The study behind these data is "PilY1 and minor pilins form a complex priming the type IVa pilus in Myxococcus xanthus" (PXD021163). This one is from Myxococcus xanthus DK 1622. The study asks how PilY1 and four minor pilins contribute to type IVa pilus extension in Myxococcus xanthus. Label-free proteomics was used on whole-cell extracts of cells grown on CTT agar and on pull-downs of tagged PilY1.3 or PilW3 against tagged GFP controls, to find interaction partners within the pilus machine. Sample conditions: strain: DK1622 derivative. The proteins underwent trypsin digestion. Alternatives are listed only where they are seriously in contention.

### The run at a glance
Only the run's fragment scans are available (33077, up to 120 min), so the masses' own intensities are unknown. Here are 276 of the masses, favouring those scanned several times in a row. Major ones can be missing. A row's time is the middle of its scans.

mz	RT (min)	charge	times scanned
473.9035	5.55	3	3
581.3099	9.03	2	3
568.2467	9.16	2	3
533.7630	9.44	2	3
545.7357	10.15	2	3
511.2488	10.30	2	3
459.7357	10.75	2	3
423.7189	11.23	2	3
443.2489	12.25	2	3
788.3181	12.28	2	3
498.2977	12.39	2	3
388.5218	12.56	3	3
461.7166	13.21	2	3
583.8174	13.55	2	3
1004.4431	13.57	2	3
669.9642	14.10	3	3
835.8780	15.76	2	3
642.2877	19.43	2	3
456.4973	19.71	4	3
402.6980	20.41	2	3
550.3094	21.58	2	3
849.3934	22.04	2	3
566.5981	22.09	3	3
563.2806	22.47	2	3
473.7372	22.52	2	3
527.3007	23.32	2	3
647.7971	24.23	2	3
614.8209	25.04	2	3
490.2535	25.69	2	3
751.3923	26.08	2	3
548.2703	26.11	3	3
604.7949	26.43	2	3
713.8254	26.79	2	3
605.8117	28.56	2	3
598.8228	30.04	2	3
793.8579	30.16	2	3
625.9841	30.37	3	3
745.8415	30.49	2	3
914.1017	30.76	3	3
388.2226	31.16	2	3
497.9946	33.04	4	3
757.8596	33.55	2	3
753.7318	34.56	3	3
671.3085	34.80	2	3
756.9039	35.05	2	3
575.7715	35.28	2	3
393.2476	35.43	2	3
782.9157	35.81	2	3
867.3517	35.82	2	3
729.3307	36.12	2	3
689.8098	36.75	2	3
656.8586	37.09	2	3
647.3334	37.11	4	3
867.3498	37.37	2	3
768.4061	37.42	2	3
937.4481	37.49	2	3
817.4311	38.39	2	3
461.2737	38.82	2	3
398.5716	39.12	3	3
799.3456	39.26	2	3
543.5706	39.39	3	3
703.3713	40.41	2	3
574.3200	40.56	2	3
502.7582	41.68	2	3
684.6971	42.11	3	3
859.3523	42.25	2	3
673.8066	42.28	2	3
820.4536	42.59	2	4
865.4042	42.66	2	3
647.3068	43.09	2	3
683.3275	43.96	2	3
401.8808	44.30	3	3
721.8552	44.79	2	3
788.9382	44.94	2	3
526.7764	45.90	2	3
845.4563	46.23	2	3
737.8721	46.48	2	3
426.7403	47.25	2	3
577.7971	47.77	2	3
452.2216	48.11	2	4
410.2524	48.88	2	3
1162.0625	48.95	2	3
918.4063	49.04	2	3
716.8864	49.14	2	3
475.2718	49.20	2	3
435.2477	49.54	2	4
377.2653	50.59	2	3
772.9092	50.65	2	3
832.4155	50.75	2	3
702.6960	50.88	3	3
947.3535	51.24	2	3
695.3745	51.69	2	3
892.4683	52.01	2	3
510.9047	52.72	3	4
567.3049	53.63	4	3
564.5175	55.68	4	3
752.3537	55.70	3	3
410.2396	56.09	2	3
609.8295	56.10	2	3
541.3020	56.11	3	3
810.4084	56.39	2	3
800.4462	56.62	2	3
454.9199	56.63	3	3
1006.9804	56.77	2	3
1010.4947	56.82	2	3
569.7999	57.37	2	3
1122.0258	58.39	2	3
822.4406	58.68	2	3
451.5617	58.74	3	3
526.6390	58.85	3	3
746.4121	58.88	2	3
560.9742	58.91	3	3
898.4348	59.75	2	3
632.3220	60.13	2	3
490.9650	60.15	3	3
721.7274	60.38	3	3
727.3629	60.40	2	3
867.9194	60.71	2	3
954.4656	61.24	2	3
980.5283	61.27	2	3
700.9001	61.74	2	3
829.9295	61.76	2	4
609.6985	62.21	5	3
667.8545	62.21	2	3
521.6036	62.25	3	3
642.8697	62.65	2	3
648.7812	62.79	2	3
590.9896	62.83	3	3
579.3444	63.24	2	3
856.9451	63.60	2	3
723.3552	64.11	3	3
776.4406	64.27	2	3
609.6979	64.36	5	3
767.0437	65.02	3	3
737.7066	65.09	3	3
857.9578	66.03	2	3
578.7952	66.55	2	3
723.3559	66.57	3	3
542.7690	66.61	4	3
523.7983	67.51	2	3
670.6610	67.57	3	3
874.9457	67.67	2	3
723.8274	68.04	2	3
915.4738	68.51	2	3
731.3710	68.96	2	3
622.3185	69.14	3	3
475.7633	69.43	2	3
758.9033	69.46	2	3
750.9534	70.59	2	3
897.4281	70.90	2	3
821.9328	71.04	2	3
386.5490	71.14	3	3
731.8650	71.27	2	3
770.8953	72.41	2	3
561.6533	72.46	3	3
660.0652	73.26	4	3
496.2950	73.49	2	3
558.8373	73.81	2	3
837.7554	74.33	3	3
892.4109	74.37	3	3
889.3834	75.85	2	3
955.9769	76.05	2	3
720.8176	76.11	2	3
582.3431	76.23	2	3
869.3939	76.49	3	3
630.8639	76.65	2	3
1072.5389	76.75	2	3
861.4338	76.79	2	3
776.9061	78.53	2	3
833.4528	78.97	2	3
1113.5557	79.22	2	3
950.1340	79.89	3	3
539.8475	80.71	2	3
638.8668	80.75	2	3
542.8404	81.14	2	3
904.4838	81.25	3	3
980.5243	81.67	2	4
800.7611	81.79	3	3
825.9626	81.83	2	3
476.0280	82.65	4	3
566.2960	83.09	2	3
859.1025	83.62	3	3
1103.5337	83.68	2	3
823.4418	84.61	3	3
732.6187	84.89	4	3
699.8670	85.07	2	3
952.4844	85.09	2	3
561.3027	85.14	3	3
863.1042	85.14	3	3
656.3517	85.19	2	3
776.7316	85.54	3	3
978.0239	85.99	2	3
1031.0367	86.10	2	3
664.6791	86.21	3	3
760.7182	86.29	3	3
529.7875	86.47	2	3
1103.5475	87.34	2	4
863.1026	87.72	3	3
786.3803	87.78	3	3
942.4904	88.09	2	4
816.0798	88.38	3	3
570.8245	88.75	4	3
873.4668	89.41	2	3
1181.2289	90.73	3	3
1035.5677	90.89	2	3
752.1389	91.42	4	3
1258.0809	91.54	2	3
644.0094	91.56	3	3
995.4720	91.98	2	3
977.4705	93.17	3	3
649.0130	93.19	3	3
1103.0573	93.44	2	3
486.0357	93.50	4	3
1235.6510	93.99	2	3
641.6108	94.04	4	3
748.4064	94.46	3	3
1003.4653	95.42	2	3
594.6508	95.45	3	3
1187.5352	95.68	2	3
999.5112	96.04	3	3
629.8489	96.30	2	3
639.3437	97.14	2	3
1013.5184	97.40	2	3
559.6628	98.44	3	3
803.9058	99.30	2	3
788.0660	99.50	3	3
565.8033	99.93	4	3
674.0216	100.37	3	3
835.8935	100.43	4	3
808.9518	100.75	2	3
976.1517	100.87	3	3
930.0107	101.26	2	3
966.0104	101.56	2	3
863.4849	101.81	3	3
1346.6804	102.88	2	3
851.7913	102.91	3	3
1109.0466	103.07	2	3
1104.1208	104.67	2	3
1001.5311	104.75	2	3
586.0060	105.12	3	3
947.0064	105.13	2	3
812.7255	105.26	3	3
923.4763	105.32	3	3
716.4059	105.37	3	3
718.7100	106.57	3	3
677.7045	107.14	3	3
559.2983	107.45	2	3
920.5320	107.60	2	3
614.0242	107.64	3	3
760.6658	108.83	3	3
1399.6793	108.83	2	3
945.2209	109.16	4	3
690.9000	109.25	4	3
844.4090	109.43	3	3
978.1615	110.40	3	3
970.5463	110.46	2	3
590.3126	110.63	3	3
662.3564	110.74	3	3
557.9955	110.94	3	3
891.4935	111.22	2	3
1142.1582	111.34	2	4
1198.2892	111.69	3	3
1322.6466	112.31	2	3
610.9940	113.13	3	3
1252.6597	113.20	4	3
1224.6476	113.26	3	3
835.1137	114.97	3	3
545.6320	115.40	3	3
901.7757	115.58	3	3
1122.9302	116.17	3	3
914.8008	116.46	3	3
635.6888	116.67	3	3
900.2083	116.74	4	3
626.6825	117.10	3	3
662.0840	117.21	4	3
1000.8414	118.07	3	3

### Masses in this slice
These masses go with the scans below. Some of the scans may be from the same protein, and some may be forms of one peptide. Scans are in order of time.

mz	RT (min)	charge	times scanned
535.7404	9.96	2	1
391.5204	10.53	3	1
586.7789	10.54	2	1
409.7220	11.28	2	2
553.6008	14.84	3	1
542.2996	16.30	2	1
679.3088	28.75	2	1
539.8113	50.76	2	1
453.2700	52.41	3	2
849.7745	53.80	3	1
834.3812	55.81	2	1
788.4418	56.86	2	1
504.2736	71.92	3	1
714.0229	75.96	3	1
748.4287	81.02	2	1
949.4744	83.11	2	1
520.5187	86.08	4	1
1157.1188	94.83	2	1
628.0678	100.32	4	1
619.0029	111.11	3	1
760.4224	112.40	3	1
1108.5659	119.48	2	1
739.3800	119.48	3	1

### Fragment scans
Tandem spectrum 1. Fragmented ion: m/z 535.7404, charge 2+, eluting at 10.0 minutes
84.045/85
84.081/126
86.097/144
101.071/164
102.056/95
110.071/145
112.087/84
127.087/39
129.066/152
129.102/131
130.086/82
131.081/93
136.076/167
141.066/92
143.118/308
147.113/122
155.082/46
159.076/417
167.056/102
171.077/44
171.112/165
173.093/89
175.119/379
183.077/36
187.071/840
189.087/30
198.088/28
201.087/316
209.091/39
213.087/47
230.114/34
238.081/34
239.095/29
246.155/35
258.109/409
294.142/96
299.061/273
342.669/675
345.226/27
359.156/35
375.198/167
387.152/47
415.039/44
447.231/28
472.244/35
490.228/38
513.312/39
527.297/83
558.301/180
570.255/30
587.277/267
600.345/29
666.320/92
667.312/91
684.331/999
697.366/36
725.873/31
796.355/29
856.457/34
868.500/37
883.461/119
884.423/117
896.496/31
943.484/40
Peptide candidates: {"GEAEPPDAER": "99%"}
Assigned peaks: 84.045: imm. E-H2O; 102.056: imm. E; 112.087: imm. R-NH3; 159.076: a2+; 173.093: internal EA-CO; 175.119: y1+; 183.077: internal EA-H2O; 187.071: b2+; 201.087: internal EA; 213.087: internal PD; 230.114: a3+; 258.109: b3+; 294.142: y5++; 342.669: y6++; 359.156: a4+; 375.198: y3+; 387.152: b4+; 490.228: y4+; 570.255: y5-NH3+; 587.277: y5+; 666.320: y6-H2O+; 667.312: y6-NH3+; 684.331: y6+; 796.355: y7-NH3+

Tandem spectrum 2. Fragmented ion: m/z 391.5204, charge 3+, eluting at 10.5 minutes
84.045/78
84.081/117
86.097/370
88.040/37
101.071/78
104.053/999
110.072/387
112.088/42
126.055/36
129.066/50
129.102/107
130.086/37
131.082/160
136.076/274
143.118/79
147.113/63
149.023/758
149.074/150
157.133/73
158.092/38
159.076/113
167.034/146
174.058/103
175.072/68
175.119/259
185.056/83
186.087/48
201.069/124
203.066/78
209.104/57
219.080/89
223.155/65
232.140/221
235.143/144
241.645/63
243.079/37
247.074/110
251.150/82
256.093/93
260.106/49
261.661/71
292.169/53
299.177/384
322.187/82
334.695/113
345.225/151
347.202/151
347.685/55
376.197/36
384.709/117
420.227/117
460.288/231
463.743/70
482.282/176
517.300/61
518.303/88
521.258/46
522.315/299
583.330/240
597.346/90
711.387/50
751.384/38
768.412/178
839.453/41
Peptide candidates: {"MDSAGQTHIGR": "99%"}
Assigned peaks: 84.045: imm. Q-NH3; 86.097: imm. L/I; 88.040: imm. D; 101.071: imm. Q; 104.053: imm. M; 110.072: imm. H; 112.088: imm. R-NH3; 129.066: internal AG; 131.082: internal SA-CO; 158.092: y1-NH3+; 159.076: internal SA; 175.072: internal DS-CO; 175.119: y1+; 185.056: internal DS-H2O; 186.087: internal GQ; 203.066: internal DS; 219.080: a2+; 223.155: internal HI-CO; 232.140: y2+; 241.645: y4++; 247.074: b2+; 251.150: internal HI; 292.169: y5++; 345.225: y3+; 347.685: y6-NH3++; 376.197: y7-NH3++; 384.709: y7++; 420.227: y8++; 463.743: y9++; 482.282: y4+; 521.258: y10++; 583.330: y5+; 711.387: y6+; 751.384: y7-NH3+; 768.412: y7+; 839.453: y8+

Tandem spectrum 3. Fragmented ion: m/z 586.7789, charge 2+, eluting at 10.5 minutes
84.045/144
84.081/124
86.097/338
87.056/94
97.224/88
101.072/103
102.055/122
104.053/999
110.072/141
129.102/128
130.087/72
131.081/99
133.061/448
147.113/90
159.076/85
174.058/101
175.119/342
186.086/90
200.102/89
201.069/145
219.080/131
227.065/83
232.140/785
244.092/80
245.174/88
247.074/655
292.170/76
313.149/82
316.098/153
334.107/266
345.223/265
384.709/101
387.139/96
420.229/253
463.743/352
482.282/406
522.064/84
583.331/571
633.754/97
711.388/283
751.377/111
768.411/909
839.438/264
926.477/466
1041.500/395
The same neutral mass as scan 2, in a different charge state and at about the same time. Recurring here: scan 2's y5+, y5++, y6+, y7+, y7++, y8+, y8++ and y9++.
Peptide candidates: {"MDSAGQTHIGR": "99%"}
Assigned peaks: 84.045: imm. Q-NH3; 86.097: imm. L/I; 101.072: imm. Q; 104.053: imm. M; 110.072: imm. H; 131.081: internal SA-CO; 159.076: internal SA; 175.119: y1+; 186.086: internal GQ; 219.080: a2+; 232.140: y2+; 247.074: b2+; 292.170: y5++; 316.098: b3-H2O+; 334.107: b3+; 345.223: y3+; 384.709: y7++; 420.229: y8++; 463.743: y9++; 482.282: y4+; 583.331: y5+; 711.388: y6+; 751.377: y7-NH3+; 768.411: y7+; 839.438: y8+; 926.477: y9+; 1041.500: y10+

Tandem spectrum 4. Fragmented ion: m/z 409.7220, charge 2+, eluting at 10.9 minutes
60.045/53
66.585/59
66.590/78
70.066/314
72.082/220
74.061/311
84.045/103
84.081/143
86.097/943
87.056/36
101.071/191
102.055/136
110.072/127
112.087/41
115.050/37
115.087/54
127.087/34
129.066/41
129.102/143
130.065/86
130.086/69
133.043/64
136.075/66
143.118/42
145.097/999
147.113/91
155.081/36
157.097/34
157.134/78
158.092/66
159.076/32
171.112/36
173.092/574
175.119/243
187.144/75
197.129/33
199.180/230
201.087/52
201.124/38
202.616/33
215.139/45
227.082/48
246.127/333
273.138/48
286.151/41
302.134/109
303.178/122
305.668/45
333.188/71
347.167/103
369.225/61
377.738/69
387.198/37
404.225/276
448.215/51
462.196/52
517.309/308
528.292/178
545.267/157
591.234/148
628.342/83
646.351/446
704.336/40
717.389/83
Peptide candidates: {"TAELTGAR": "98%"}
Assigned peaks: 74.061: a1+; 84.045: imm. E-H2O; 86.097: imm. L/I; 101.071: internal GA-CO; 102.055: imm. E; 112.087: imm. R-NH3; 129.066: internal GA; 145.097: a2+; 155.081: b2-H2O+; 158.092: y1-NH3+; 159.076: internal TG; 173.092: b2+; 175.119: y1+; 187.144: internal LT-CO; 197.129: internal LT-H2O; 201.087: internal AE; 202.616: y4++; 215.139: internal LT; 286.151: y3-NH3+; 302.134: b3+; 303.178: y3+; 387.198: y4-NH3+; 404.225: y4+; 517.309: y5+; 628.342: y6-H2O+; 646.351: y6+; 717.389: y7+

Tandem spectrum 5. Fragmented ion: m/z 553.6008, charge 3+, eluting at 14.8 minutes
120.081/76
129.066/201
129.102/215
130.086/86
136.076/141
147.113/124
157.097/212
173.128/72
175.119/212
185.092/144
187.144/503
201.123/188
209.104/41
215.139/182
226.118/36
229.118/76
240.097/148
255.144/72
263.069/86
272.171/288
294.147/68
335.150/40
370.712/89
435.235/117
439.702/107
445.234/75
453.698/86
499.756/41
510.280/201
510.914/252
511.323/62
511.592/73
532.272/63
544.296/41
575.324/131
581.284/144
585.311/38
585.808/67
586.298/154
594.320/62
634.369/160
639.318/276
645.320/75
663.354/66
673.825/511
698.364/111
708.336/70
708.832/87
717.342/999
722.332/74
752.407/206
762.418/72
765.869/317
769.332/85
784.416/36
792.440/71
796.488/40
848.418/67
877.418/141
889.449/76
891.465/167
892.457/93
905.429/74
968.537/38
Peptide candidates: {"GAPSGQYEETGPGRPR": "99%"}
Assigned peaks: 129.066: b2+; 136.076: imm. Y; 175.119: y1+; 226.118: b3+; 255.144: y2-NH3+; 272.171: y2+; 370.712: y7++; 435.235: y8++; 499.756: y9++; 510.914: y14+++; 581.284: y10++; 645.320: y11++; 673.825: y12++; 708.336: y13-H2O++; 708.832: y13-NH3++; 717.342: y13++; 765.869: y14++

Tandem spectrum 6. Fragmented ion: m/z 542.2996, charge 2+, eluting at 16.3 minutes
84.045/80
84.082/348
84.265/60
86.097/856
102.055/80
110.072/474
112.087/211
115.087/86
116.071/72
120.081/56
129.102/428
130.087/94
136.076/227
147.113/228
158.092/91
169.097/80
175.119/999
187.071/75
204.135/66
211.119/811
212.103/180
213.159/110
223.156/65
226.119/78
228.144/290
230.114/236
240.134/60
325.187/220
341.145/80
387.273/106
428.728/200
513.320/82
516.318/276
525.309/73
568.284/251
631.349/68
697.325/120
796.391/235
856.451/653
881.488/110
Peptide candidates: {"ARPQDEVLR": "99%"}
Assigned peaks: 84.045: imm. E-H2O; 86.097: imm. L/I; 102.055: imm. E; 112.087: imm. R-NH3; 158.092: y1-NH3+; 175.119: y1+; 211.119: b2-NH3+; 213.159: internal VL; 226.119: internal PQ; 228.144: b2+; 341.145: internal PQD; 387.273: y3+; 428.728: y7++; 516.318: y4+; 568.284: b5+; 631.349: y5+; 697.325: b6+; 796.391: b7+; 856.451: y7+

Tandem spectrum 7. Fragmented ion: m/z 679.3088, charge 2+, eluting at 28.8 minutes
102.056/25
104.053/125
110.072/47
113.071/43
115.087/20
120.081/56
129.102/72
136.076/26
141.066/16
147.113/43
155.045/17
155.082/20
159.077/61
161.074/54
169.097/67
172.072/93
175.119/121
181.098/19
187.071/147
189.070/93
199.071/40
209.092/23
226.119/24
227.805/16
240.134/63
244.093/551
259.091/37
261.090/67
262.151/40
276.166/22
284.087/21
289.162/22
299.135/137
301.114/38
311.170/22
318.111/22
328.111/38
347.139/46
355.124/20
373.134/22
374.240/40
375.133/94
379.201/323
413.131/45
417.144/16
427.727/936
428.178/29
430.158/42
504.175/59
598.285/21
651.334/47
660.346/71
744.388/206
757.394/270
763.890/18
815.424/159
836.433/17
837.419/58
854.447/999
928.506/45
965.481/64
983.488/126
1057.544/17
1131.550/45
Peptide candidates: {"DAGMEPPGGSGNLR": "99%"}
Assigned peaks: 102.056: imm. E; 104.053: imm. M; 155.082: internal PG; 159.077: a2+; 161.074: internal GM-CO; 172.072: internal GN; 175.119: y1+; 187.071: b2+; 189.070: internal GM; 244.093: b3+; 261.090: internal ME; 299.135: internal PGGS; 318.111: internal GME; 347.139: a4+; 375.133: b4+; 379.201: y8++; 427.727: y9++; 504.175: b5+; 660.346: y7+; 757.394: y8+; 836.433: y9-H2O+; 837.419: y9-NH3+; 854.447: y9+; 965.481: y10-H2O+; 983.488: y10+

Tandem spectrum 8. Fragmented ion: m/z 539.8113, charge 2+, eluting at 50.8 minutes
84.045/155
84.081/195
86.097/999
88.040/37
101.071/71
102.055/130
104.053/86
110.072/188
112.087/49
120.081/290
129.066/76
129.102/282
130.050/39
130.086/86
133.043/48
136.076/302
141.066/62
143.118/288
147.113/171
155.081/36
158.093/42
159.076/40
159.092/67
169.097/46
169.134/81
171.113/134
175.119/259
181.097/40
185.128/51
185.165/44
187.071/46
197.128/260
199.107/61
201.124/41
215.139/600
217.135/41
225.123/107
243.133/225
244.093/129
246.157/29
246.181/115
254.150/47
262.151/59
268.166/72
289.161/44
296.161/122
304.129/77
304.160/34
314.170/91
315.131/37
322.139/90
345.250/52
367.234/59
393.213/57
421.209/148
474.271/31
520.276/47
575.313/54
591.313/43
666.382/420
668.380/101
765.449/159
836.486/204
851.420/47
Peptide candidates: {"ELAVGTYVVK": "99%"}
Assigned peaks: 84.045: imm. E-H2O; 84.081: imm. K-NH3; 86.097: imm. L/I; 102.055: a1+; 129.102: y1-H2O+; 130.086: y1-NH3+; 136.076: imm. Y; 141.066: internal GT-H2O; 143.118: internal AV-CO; 147.113: y1+; 159.076: internal GT; 171.113: internal AV; 185.128: internal LA; 215.139: a2+; 225.123: b2-H2O+; 243.133: b2+; 246.181: y2+; 296.161: b3-H2O+; 304.129: internal GTY-H2O; 314.170: b3+; 322.139: internal GTY; 345.250: y3+; 421.209: internal VGTY; 666.382: y6+; 765.449: y7+; 836.486: y8+

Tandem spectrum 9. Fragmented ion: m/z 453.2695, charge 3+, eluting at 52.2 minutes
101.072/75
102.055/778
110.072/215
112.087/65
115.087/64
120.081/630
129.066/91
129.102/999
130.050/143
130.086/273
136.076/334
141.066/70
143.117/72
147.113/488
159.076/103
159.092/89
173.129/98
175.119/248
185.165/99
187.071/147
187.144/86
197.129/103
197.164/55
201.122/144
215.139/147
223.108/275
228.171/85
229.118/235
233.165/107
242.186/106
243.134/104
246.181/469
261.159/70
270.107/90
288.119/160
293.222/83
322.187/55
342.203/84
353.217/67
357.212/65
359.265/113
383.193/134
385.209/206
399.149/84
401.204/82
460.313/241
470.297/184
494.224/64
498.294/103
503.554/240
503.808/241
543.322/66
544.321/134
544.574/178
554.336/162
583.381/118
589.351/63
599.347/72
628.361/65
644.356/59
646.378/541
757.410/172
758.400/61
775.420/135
Peptide candidates: {"LKVELEGETIVK": "99%"}
Assigned peaks: 102.055: imm. E; 129.102: y1-H2O+; 130.086: y1-NH3+; 147.113: y1+; 228.171: y2-H2O+; 242.186: b2+; 246.181: y2+; 270.107: internal GET-H2O; 288.119: internal GET; 342.203: internal VEL; 357.212: internal KVE; 359.265: y3+; 401.204: internal GETI; 460.313: y4+; 470.297: b4+; 583.381: b5+; 589.351: y5+; 628.361: y6-H2O+; 646.378: y6+; 757.410: y7-H2O+; 758.400: y7-NH3+; 775.420: y7+

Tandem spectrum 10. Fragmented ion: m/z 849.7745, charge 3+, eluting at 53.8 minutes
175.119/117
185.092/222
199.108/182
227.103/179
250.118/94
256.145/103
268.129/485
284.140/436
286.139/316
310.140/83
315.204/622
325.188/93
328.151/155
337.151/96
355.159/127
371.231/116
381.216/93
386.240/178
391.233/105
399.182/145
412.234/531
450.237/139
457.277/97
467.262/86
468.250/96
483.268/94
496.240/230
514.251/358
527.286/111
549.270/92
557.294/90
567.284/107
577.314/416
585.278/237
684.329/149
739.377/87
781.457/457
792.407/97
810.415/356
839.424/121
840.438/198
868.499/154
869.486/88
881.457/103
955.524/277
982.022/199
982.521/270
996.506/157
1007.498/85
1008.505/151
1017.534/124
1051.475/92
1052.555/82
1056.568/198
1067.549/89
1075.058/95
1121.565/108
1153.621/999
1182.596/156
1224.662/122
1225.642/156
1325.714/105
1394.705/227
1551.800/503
Peptide candidates: {"PSTLDAPWKPETAPTSSPVQAAPAK": "90%"}
Assigned peaks: 185.092: b2+; 199.108: internal PT; 227.103: internal PE; 256.145: internal PW-CO; 268.129: b3-H2O+; 284.140: internal PW; 286.139: b3+; 310.140: internal PET-H2O; 315.204: y3+; 325.188: internal PVQ; 328.151: internal PET; 381.216: b4-H2O+; 386.240: y4+; 391.233: y8++; 412.234: internal PWK; 457.277: y5+; 467.262: internal PVQAA; 496.240: b5-H2O+; 514.251: b5+; 567.284: b6-H2O+; 577.314: y12++; 739.377: internal PWKPET; 781.457: y8+; 868.499: y9+; 955.524: y10+; 982.022: y19++; 982.521: y19++ iso1; 996.506: b9+; 1017.534: y20++; 1056.568: y11+; 1075.058: y21++; 1153.621: y12+; 1224.662: y13+; 1225.642: y24++; 1325.714: y14+; 1394.705: b13+; 1551.800: y16+

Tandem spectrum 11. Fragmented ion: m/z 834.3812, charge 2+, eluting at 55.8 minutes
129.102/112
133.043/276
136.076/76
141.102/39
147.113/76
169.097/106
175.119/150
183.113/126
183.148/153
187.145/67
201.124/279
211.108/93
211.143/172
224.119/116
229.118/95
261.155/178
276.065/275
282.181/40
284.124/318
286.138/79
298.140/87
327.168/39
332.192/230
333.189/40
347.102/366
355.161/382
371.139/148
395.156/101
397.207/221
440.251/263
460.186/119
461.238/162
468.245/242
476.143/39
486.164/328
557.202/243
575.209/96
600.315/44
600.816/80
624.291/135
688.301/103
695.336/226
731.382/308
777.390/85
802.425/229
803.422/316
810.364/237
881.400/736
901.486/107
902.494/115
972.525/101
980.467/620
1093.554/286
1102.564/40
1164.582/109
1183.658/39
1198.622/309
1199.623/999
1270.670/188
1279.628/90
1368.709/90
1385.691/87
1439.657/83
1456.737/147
Peptide candidates: {"EVC(+57.02)DALVADAYEAGGK": "99%"}
Assigned peaks: 129.102: y1-H2O+; 133.043: imm. C(cam); 136.076: imm. Y; 147.113: y1+; 201.124: a2+; 211.108: b2-H2O+; 229.118: b2+; 261.155: y3+; 286.138: internal VAD; 332.192: y4+; 347.102: internal C(+57.02)DA; 371.139: b3-H2O+; 460.186: internal C(+57.02)DAL; 461.238: y5+; 486.164: b4-H2O+; 557.202: b5-H2O+; 575.209: b5+; 624.291: y6+; 688.301: b6+; 695.336: y7+; 810.364: y8+; 881.400: y9+; 980.467: y10+; 1093.554: y11+; 1164.582: y12+; 1279.628: y13+; 1439.657: y14+
Likely co-fragmented peptide: LPADAPEAVAPSPGAFR/2 at m/z 833.43, with 175.119: y1+; 211.143: b2+; 282.181: b3+; 397.207: b4+; 468.245: b5+; 731.382: y7+; 802.425: y8+; 901.486: y9+; 972.525: y10+; 1198.622: y12+

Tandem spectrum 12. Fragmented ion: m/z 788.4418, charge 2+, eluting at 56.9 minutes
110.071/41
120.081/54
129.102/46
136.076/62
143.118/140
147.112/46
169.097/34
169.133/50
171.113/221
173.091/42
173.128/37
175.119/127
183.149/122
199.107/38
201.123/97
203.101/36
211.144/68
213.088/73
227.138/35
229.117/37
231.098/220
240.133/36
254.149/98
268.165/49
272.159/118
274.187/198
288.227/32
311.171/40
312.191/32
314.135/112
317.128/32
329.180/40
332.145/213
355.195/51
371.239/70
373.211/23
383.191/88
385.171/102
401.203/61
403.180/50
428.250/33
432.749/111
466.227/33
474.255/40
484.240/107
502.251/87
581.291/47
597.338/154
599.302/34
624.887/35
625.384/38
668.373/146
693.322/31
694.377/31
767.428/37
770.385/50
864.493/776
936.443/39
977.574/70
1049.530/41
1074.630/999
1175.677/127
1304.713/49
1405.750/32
Peptide candidates: {"AVTETPIPVAPEPVR": "99%"}
Assigned peaks: 143.118: a2+; 169.097: internal AP; 171.113: b2+; 173.128: internal VT-CO; 175.119: y1+; 183.149: internal PI-CO; 199.107: internal TP; 201.123: internal VT; 203.101: internal TE-CO; 211.144: internal PI; 213.088: internal TE-H2O; 231.098: internal TE; 254.149: b3-H2O+; 268.165: internal PVA; 272.159: b3+; 274.187: y2+; 312.191: internal TPI; 314.135: internal TET-H2O; 332.145: internal TET; 371.239: y3+; 373.211: a4+; 383.191: b4-H2O+; 401.203: b4+; 432.749: y8++; 474.255: a5+; 484.240: b5-H2O+; 502.251: b5+; 581.291: b6-H2O+; 597.338: y5+; 599.302: b6+; 668.373: y6+; 694.377: b7-H2O+; 864.493: y8+; 977.574: y9+; 1074.630: y10+; 1175.677: y11+; 1304.713: y12+; 1405.750: y13+

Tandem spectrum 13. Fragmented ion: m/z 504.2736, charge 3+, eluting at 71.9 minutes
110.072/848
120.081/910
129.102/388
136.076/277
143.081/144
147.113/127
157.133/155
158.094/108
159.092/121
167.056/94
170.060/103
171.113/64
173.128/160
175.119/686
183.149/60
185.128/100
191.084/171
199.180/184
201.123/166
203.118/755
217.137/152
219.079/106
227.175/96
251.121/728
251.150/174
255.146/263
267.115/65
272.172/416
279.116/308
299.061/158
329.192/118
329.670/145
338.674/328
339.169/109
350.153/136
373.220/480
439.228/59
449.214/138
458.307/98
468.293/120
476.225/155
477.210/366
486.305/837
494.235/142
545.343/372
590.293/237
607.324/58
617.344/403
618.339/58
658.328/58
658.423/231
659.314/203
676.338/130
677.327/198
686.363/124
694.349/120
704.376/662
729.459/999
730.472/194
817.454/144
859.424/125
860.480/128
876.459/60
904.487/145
Peptide candidates: {"QDIHLSISMLTPR": "99%"}
Assigned peaks: 110.072: imm. H; 158.094: y1-NH3+; 173.128: internal LS-CO; 175.119: y1+; 191.084: internal SM-CO; 201.123: internal LS; 219.079: internal SM; 251.150: internal IH; 255.146: y2-NH3+; 272.172: y2+; 338.674: b6-H2O++; 339.169: b3-H2O+; 373.220: y3+; 439.228: b8-NH3++; 468.293: y4-H2O+; 476.225: b4-H2O+; 477.210: b4-NH3+; 486.305: y4+; 494.235: b4+; 590.293: b5-NH3+; 607.324: b5+; 617.344: y5+; 676.338: b6-H2O+; 677.327: b6-NH3+; 686.363: y6-H2O+; 694.349: b6+; 704.376: y6+; 817.454: y7+; 876.459: b8-H2O+; 904.487: y8+

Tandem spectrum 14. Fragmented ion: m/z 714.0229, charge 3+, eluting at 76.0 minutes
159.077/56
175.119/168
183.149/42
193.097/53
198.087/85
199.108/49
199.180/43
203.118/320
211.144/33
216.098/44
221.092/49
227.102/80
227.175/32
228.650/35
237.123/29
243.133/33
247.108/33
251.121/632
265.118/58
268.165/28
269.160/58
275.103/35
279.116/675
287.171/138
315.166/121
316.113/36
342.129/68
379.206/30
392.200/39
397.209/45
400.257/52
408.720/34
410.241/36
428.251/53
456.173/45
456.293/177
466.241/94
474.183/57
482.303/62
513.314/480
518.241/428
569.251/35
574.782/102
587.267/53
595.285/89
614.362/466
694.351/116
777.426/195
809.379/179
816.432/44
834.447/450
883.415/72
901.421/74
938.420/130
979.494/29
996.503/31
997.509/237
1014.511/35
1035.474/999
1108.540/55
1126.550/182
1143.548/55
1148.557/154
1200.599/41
Peptide candidates: {"GTGVISAEDAIEYGYTGPALR": "99%"}
Assigned peaks: 159.077: b2+; 175.119: y1+; 198.087: b3-H2O+; 216.098: b3+; 228.650: y4++; 287.171: a4+; 315.166: b4+; 316.113: internal AED; 400.257: a5+; 408.720: y8-H2O++; 410.241: b5-H2O+; 428.251: b5+; 456.293: y4+; 513.314: y5+; 614.362: y6+; 777.426: y7+; 816.432: y8-H2O+; 834.447: y8+; 883.415: b10-H2O+; 901.421: b10+; 979.494: y9-H2O+; 996.503: b11-H2O+; 997.509: y9+; 1014.511: b11+; 1108.540: y10-H2O+; 1126.550: y10+; 1143.548: b12+

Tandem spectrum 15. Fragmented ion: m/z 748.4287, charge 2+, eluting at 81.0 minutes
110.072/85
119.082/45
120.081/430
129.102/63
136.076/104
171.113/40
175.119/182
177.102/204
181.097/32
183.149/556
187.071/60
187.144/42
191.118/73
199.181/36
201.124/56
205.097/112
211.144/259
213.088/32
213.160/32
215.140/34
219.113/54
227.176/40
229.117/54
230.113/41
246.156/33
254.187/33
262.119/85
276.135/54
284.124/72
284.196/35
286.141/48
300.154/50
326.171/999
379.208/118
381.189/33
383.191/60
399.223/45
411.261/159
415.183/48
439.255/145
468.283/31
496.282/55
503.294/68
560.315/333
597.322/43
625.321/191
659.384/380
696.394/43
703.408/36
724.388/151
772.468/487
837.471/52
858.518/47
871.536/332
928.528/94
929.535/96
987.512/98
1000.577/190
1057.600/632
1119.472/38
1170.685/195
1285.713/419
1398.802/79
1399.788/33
Peptide candidates: {"PLDLGEVIVGGTVAR": "90%", "LDPLGIEVLRQSR": "5%"}
Assigned peaks, taking the likeliest candidate: 171.113: internal LG; 175.119: y1+; 183.149: a2+; 187.071: internal GE; 201.124: internal TV; 211.144: b2+; 213.160: internal VI; 229.117: internal LD; 246.156: y2+; 286.141: internal DLG; 300.154: internal LGE; 326.171: b3+; 399.223: internal LDLG; 411.261: a4+; 415.183: internal DLGE; 439.255: b4+; 468.283: a5+; 496.282: b5+; 503.294: y5+; 560.315: y6+; 597.322: a6+; 625.321: b6+; 659.384: y7+; 696.394: a7+; 724.388: b7+; 772.468: y8+; 837.471: b8+; 871.536: y9+; 1000.577: y10+; 1057.600: y11+; 1170.685: y12+; 1285.713: y13+; 1398.802: y14+

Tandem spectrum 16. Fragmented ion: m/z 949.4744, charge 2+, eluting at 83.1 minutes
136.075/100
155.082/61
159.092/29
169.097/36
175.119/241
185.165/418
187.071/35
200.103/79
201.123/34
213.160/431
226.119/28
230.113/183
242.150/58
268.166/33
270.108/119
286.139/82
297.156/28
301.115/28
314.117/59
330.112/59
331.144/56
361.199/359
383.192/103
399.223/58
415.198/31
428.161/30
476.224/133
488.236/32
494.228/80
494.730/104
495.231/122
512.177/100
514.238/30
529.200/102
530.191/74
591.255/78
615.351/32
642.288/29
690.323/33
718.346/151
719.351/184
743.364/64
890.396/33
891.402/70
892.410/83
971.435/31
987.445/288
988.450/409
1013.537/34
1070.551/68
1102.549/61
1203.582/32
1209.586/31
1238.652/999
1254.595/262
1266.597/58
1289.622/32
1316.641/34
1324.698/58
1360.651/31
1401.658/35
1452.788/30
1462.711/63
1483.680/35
Peptide candidates: {"QAMDTIPAGPIIVDDWR": "99%"}
Assigned peaks: 159.092: imm. W; 175.119: y1+; 200.103: b2+; 226.119: internal PAG; 268.166: internal GPI; 314.117: b3-NH3+; 331.144: b3+; 361.199: y2+; 428.161: b4-H2O+; 476.224: y3+; 529.200: b5-H2O+; 530.191: b5-NH3+; 591.255: y4+; 642.288: b6-H2O+; 690.323: y5+; 1013.537: y8+; 1070.551: y9+; 1238.652: y11+; 1452.788: y13+

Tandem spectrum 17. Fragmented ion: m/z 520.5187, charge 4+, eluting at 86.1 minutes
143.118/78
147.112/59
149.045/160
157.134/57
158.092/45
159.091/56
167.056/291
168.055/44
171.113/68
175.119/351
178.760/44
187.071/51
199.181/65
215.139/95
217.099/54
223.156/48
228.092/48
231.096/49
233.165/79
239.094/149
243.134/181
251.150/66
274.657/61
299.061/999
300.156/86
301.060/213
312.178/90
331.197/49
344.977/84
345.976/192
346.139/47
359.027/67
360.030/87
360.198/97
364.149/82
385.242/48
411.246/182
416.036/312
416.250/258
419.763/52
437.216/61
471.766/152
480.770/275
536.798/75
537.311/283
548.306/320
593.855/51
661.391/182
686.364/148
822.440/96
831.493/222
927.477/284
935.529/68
Peptide candidates: {"FSEVEEDGLLEGILHVHR": "99%"}
Assigned peaks: 158.092: y1-NH3+; 175.119: y1+; 217.099: b2-H2O+; 274.657: y4++; 300.156: internal LEG; 312.178: y2+; 331.197: y5++; 346.139: b3-H2O+; 364.149: b3+; 411.246: y3+; 416.250: y7++; 471.766: y8-H2O++; 480.770: y8++; 537.311: y9++; 548.306: y4+; 593.855: y10++; 661.391: y5+; 831.493: y7+

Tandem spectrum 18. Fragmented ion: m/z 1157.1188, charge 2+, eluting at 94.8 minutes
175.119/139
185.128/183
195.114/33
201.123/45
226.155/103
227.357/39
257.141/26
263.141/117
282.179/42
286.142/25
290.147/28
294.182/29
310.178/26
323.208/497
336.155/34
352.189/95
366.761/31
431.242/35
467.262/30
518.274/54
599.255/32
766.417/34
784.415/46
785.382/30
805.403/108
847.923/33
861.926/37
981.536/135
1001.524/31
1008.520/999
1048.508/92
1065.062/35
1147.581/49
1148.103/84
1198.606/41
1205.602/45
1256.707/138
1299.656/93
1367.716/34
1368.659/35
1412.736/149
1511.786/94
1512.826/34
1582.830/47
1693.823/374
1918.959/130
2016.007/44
Peptide candidates: {"IALPPKPEVYGTIEGVMSHFK": "99%"}
Assigned peaks: 185.128: b2+; 195.114: internal PP; 226.155: internal PK; 263.141: internal VY; 282.179: internal ALP; 286.142: internal EGV; 294.182: y2+; 323.208: internal PPK; 431.242: y3+; 518.274: y4+; 805.403: y7+; 1001.524: b19-H2O++; 1008.520: y18++; 1065.062: y19++; 1148.103: p-H2O++; 1205.602: y11+; 1368.659: y12+; 1693.823: y15+; 1918.959: y17+; 2016.007: y18+

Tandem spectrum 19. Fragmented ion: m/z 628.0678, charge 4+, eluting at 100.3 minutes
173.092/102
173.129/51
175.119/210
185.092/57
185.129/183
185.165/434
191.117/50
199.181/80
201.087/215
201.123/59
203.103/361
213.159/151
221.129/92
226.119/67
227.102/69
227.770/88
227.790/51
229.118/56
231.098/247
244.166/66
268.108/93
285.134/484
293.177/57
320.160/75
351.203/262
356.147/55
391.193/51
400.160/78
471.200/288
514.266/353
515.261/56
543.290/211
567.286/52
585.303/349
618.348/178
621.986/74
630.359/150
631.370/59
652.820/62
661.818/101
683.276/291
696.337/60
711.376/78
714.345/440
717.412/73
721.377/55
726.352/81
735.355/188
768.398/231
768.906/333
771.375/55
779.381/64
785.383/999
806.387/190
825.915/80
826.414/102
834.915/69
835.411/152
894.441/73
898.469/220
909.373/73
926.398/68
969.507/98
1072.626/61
Peptide candidates: {"FHGEPDPEKLATFAALAEAYGFK": "99%"}
Assigned peaks: 173.092: internal AT; 185.129: internal LA; 201.087: internal AE; 227.102: internal EP; 285.134: b2+; 320.160: internal ATF; 351.203: y3+; 471.200: b4+; 514.266: y4+; 585.303: y5+; 652.820: b12-H2O++; 661.818: b12++; 683.276: b6+; 696.337: y6-H2O+; 714.345: y6+; 726.352: b13-H2O++; 735.355: b13++; 785.383: y7+; 806.387: b15++; 898.469: y8+; 909.373: b8+; 969.507: y9+

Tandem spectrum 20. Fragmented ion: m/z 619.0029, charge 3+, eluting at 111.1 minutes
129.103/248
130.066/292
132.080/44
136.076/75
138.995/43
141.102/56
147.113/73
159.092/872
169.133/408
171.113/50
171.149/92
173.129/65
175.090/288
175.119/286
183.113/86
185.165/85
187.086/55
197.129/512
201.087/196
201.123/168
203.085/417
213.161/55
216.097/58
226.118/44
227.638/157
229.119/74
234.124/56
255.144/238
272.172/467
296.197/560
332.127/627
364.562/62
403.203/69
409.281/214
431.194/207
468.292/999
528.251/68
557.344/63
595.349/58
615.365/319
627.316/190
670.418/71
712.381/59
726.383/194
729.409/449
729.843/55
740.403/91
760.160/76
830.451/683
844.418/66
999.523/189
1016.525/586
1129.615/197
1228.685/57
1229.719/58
Peptide candidates: {"MAEVPVVLWTNFPVPR": "99%"}
Assigned peaks: 159.092: imm. W; 169.133: internal VP-CO; 175.090: a2+; 175.119: y1+; 185.165: internal VL-CO; 197.129: internal VP; 201.087: internal AE; 201.123: internal EV-CO; 203.085: b2+; 213.161: internal VL; 216.097: internal TN; 229.119: internal EV; 255.144: y2-NH3+; 272.172: y2+; 296.197: internal VPV; 332.127: b3+; 403.203: a4+; 409.281: internal PVVL; 431.194: b4+; 468.292: y4+; 528.251: b5+; 615.365: y5+; 627.316: b6+; 712.381: y6-NH3+; 726.383: b7+; 729.409: y6+; 830.451: y7+; 1016.525: y8+; 1129.615: y9+; 1228.685: y10+

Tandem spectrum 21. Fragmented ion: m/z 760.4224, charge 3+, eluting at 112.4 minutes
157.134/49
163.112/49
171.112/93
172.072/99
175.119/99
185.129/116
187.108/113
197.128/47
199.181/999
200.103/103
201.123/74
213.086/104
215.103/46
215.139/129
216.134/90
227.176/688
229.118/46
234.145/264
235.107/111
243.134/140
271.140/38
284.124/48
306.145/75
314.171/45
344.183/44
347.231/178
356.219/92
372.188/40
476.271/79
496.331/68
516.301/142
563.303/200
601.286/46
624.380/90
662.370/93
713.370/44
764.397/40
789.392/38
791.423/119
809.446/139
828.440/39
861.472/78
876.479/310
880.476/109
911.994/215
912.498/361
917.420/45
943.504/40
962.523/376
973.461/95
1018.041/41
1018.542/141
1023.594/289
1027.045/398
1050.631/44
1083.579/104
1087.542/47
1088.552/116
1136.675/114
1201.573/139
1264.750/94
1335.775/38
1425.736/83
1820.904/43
Peptide candidates: {"ILETAGLRPPGFFAFVSELSK": "99%"}
Assigned peaks: 171.112: internal GL; 187.108: internal VS; 199.181: a2+; 201.123: internal LS; 215.139: internal LE-CO; 216.134: y2-H2O+; 227.176: b2+; 234.145: y2+; 243.134: internal LE; 344.183: internal LET; 347.231: y3+; 356.219: b3+; 476.271: y4+; 516.301: b10-NH3++; 563.303: y5+; 662.370: y6+; 713.370: y13++; 791.423: y14++; 809.446: y7+; 876.479: y16++; 880.476: y8+; 911.994: y17++; 912.498: y17++ iso1; 962.523: y18++; 1018.041: y19-H2O++; 1018.542: y19-NH3++; 1027.045: y19++; 1083.579: y20++; 1425.736: y13+
Likely co-fragmented peptide: GNLSKEGETGIDVVAYAAQISAQLGAHVIK/4 at m/z 760.66, with 172.072: b2+; 372.188: b4+; 624.380: y6+; 973.461: b10+; 1023.594: y10+; 1136.675: y11+; 1201.573: b12+; 1335.775: y13+

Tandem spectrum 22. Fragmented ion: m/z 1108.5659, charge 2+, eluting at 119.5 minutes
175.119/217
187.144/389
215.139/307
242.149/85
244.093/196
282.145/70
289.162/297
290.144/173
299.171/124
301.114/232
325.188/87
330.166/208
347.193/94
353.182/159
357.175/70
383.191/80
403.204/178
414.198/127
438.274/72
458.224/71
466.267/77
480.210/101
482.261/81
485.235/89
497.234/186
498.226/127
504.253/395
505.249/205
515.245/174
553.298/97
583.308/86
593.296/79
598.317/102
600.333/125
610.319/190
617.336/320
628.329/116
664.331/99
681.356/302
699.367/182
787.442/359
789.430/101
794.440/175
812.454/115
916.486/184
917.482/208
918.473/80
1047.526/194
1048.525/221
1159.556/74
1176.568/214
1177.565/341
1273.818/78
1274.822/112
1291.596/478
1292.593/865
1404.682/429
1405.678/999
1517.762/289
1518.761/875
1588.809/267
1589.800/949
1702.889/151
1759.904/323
Peptide candidates: {"TLDQGLALLDEMEGLLTNNR": "99%"}
Assigned peaks: 175.119: y1+; 187.144: a2+; 215.139: b2+; 242.149: internal GLA; 244.093: internal DQ; 289.162: y2+; 299.171: internal QGL; 301.114: internal DQG; 330.166: b3+; 357.175: internal LDQ; 403.204: y3+; 414.198: internal LDQG; 458.224: b4+; 497.234: b5-H2O+; 504.253: y4+; 515.245: b5+; 600.333: a6+; 610.319: b6-H2O+; 617.336: y5+; 628.329: b6+; 681.356: b7-H2O+; 699.367: b7+; 787.442: y7+; 794.440: b8-H2O+; 812.454: b8+; 916.486: y8+; 917.482: y8+ iso1; 1047.526: y9+; 1048.525: y9+ iso1; 1176.568: y10+; 1291.596: y11+; 1404.682: y12+; 1517.762: y13+; 1588.809: y14+

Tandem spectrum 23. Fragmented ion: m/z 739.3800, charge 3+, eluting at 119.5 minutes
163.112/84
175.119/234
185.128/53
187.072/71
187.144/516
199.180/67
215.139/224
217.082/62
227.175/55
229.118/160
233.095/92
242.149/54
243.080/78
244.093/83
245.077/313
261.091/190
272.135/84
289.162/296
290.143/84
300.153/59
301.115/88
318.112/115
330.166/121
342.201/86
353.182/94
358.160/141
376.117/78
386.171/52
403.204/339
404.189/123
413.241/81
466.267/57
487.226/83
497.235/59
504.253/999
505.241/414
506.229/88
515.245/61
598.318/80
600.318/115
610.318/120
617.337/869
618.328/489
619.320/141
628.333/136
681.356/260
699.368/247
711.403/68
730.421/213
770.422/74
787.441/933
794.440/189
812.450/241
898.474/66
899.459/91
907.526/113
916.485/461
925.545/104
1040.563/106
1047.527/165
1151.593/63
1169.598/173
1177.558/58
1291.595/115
The same neutral mass as scan 22, at another charge and at about the same time. Recurring here: scan 22's y2+, y3+, y4+, y5+, y7+, y8+, y9+ and y11+.
Peptide candidates: {"TLDQGLALLDEMEGLLTNNR": "99%"}
Assigned peaks: 175.119: y1+; 185.128: internal LA; 187.072: internal EG; 187.144: a2+; 199.180: internal LL-CO; 215.139: b2+; 217.082: internal DE-CO; 227.175: internal LL; 229.118: internal LD; 233.095: internal EM-CO; 242.149: internal GLA; 243.080: internal EM-H2O; 244.093: internal DQ; 245.077: internal DE; 261.091: internal EM; 272.135: y2-NH3+; 289.162: y2+; 300.153: internal EGL; 301.115: internal DQG; 318.112: internal MEG; 330.166: b3+; 342.201: internal LLD; 358.160: internal LDE; 376.117: internal DEM; 403.204: y3+; 413.241: internal ALLD; 487.226: y4-NH3+; 497.235: b5-H2O+; 504.253: y4+; 515.245: b5+; 610.318: b6-H2O+; 617.337: y5+; 628.333: b6+; 681.356: b7-H2O+; 699.368: b7+; 730.421: y6+; 770.422: y7-NH3+; 787.441: y7+; 794.440: b8-H2O+; 812.450: b8+; 898.474: y8-H2O+; 899.459: y8-NH3+; 907.526: b9-H2O+; 916.485: y8+; 1040.563: b10+; 1047.527: y9+; 1151.593: b11-H2O+; 1169.598: b11+; 1291.595: y11+

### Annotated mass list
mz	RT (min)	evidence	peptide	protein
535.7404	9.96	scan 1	GEAEPPDAER	YchJ-like middle NTF2-like domain-containing protein (Q1CY85)
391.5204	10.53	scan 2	MDSAGQTHIGR	Serine/threonine protein phosphatase (Q1DCF4)
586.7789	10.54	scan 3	MDSAGQTHIGR	Serine/threonine protein phosphatase (Q1DCF4)
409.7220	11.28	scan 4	TAELTGAR	nuoD
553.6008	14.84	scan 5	GAPSGQYEETGPGRPR	rnr
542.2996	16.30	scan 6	ARPQDEVLR	YchJ-like middle NTF2-like domain-containing protein (Q1CY85)
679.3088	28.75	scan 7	DAGMEPPGGSGNLR	Serine/threonine protein phosphatase (Q1DCF4)
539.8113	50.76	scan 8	ELAVGTYVVK	rnr
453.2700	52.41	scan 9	LKVELEGETIVK	nuoD
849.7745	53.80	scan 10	PSTLDAPWKPETAPTSSPVQAAPAK	-
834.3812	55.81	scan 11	EVC(+57.02)DALVADAYEAGGK	Serine/threonine protein phosphatase (Q1DCF4)
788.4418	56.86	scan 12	AVTETPIPVAPEPVR	rnr
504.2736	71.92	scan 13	QDIHLSISMLTPR	Sulfatase family protein (Q1DDH2)
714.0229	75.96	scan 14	GTGVISAEDAIEYGYTGPALR	nuoD
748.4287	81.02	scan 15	PLDLGEVIVGGTVAR	-
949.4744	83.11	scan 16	QAMDTIPAGPIIVDDWR	nuoD
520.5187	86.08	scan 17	FSEVEEDGLLEGILHVHR	rnr
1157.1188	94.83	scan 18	IALPPKPEVYGTIEGVMSHFK	nuoD
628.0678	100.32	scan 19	FHGEPDPEKLATFAALAEAYGFK	rnr
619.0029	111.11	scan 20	MAEVPVVLWTNFPVPR	Sulfatase family protein (Q1DDH2)
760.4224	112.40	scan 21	ILETAGLRPPGFFAFVSELSK	Sulfatase family protein (Q1DDH2)
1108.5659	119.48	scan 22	TLDQGLALLDEMEGLLTNNR	nuoD
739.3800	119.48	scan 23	TLDQGLALLDEMEGLLTNNR	nuoD

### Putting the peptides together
- Scans 1 and 6: 2 peptides of YchJ-like middle NTF2-like domain-containing protein (MXAN_6515, Q1CY85). These scans cover residues 25-34 and 63-71 of its 156 residues.
- Scans 2, 3, 7 and 11: 3 peptides of Serine/threonine protein phosphatase (MXAN_1412, Q1DCF4). These scans cover residues 3-13, 152-165 and 219-234 of its 247 residues.
- Scans 4, 9, 14, 16, 18, 22 and 23: 6 peptides of NADH-quinone oxidoreductase subunit D (nuoD, Q1D8S7). These scans cover residues 49-60, 166-173, 199-218, 226-246 and 298-335 of its 415 residues.
- Scans 5, 8, 12, 17 and 19: 5 peptides of Ribonuclease R (rnr, Q1D4N8). These scans cover residues 160-177, 233-242, 568-590, 859-874 and 1041-1055 of its 1182 residues.
- Scans 13, 20 and 21: 3 peptides of Sulfatase family protein (MXAN_1040, Q1DDH2). These scans cover residues 559-608 of its 675 residues.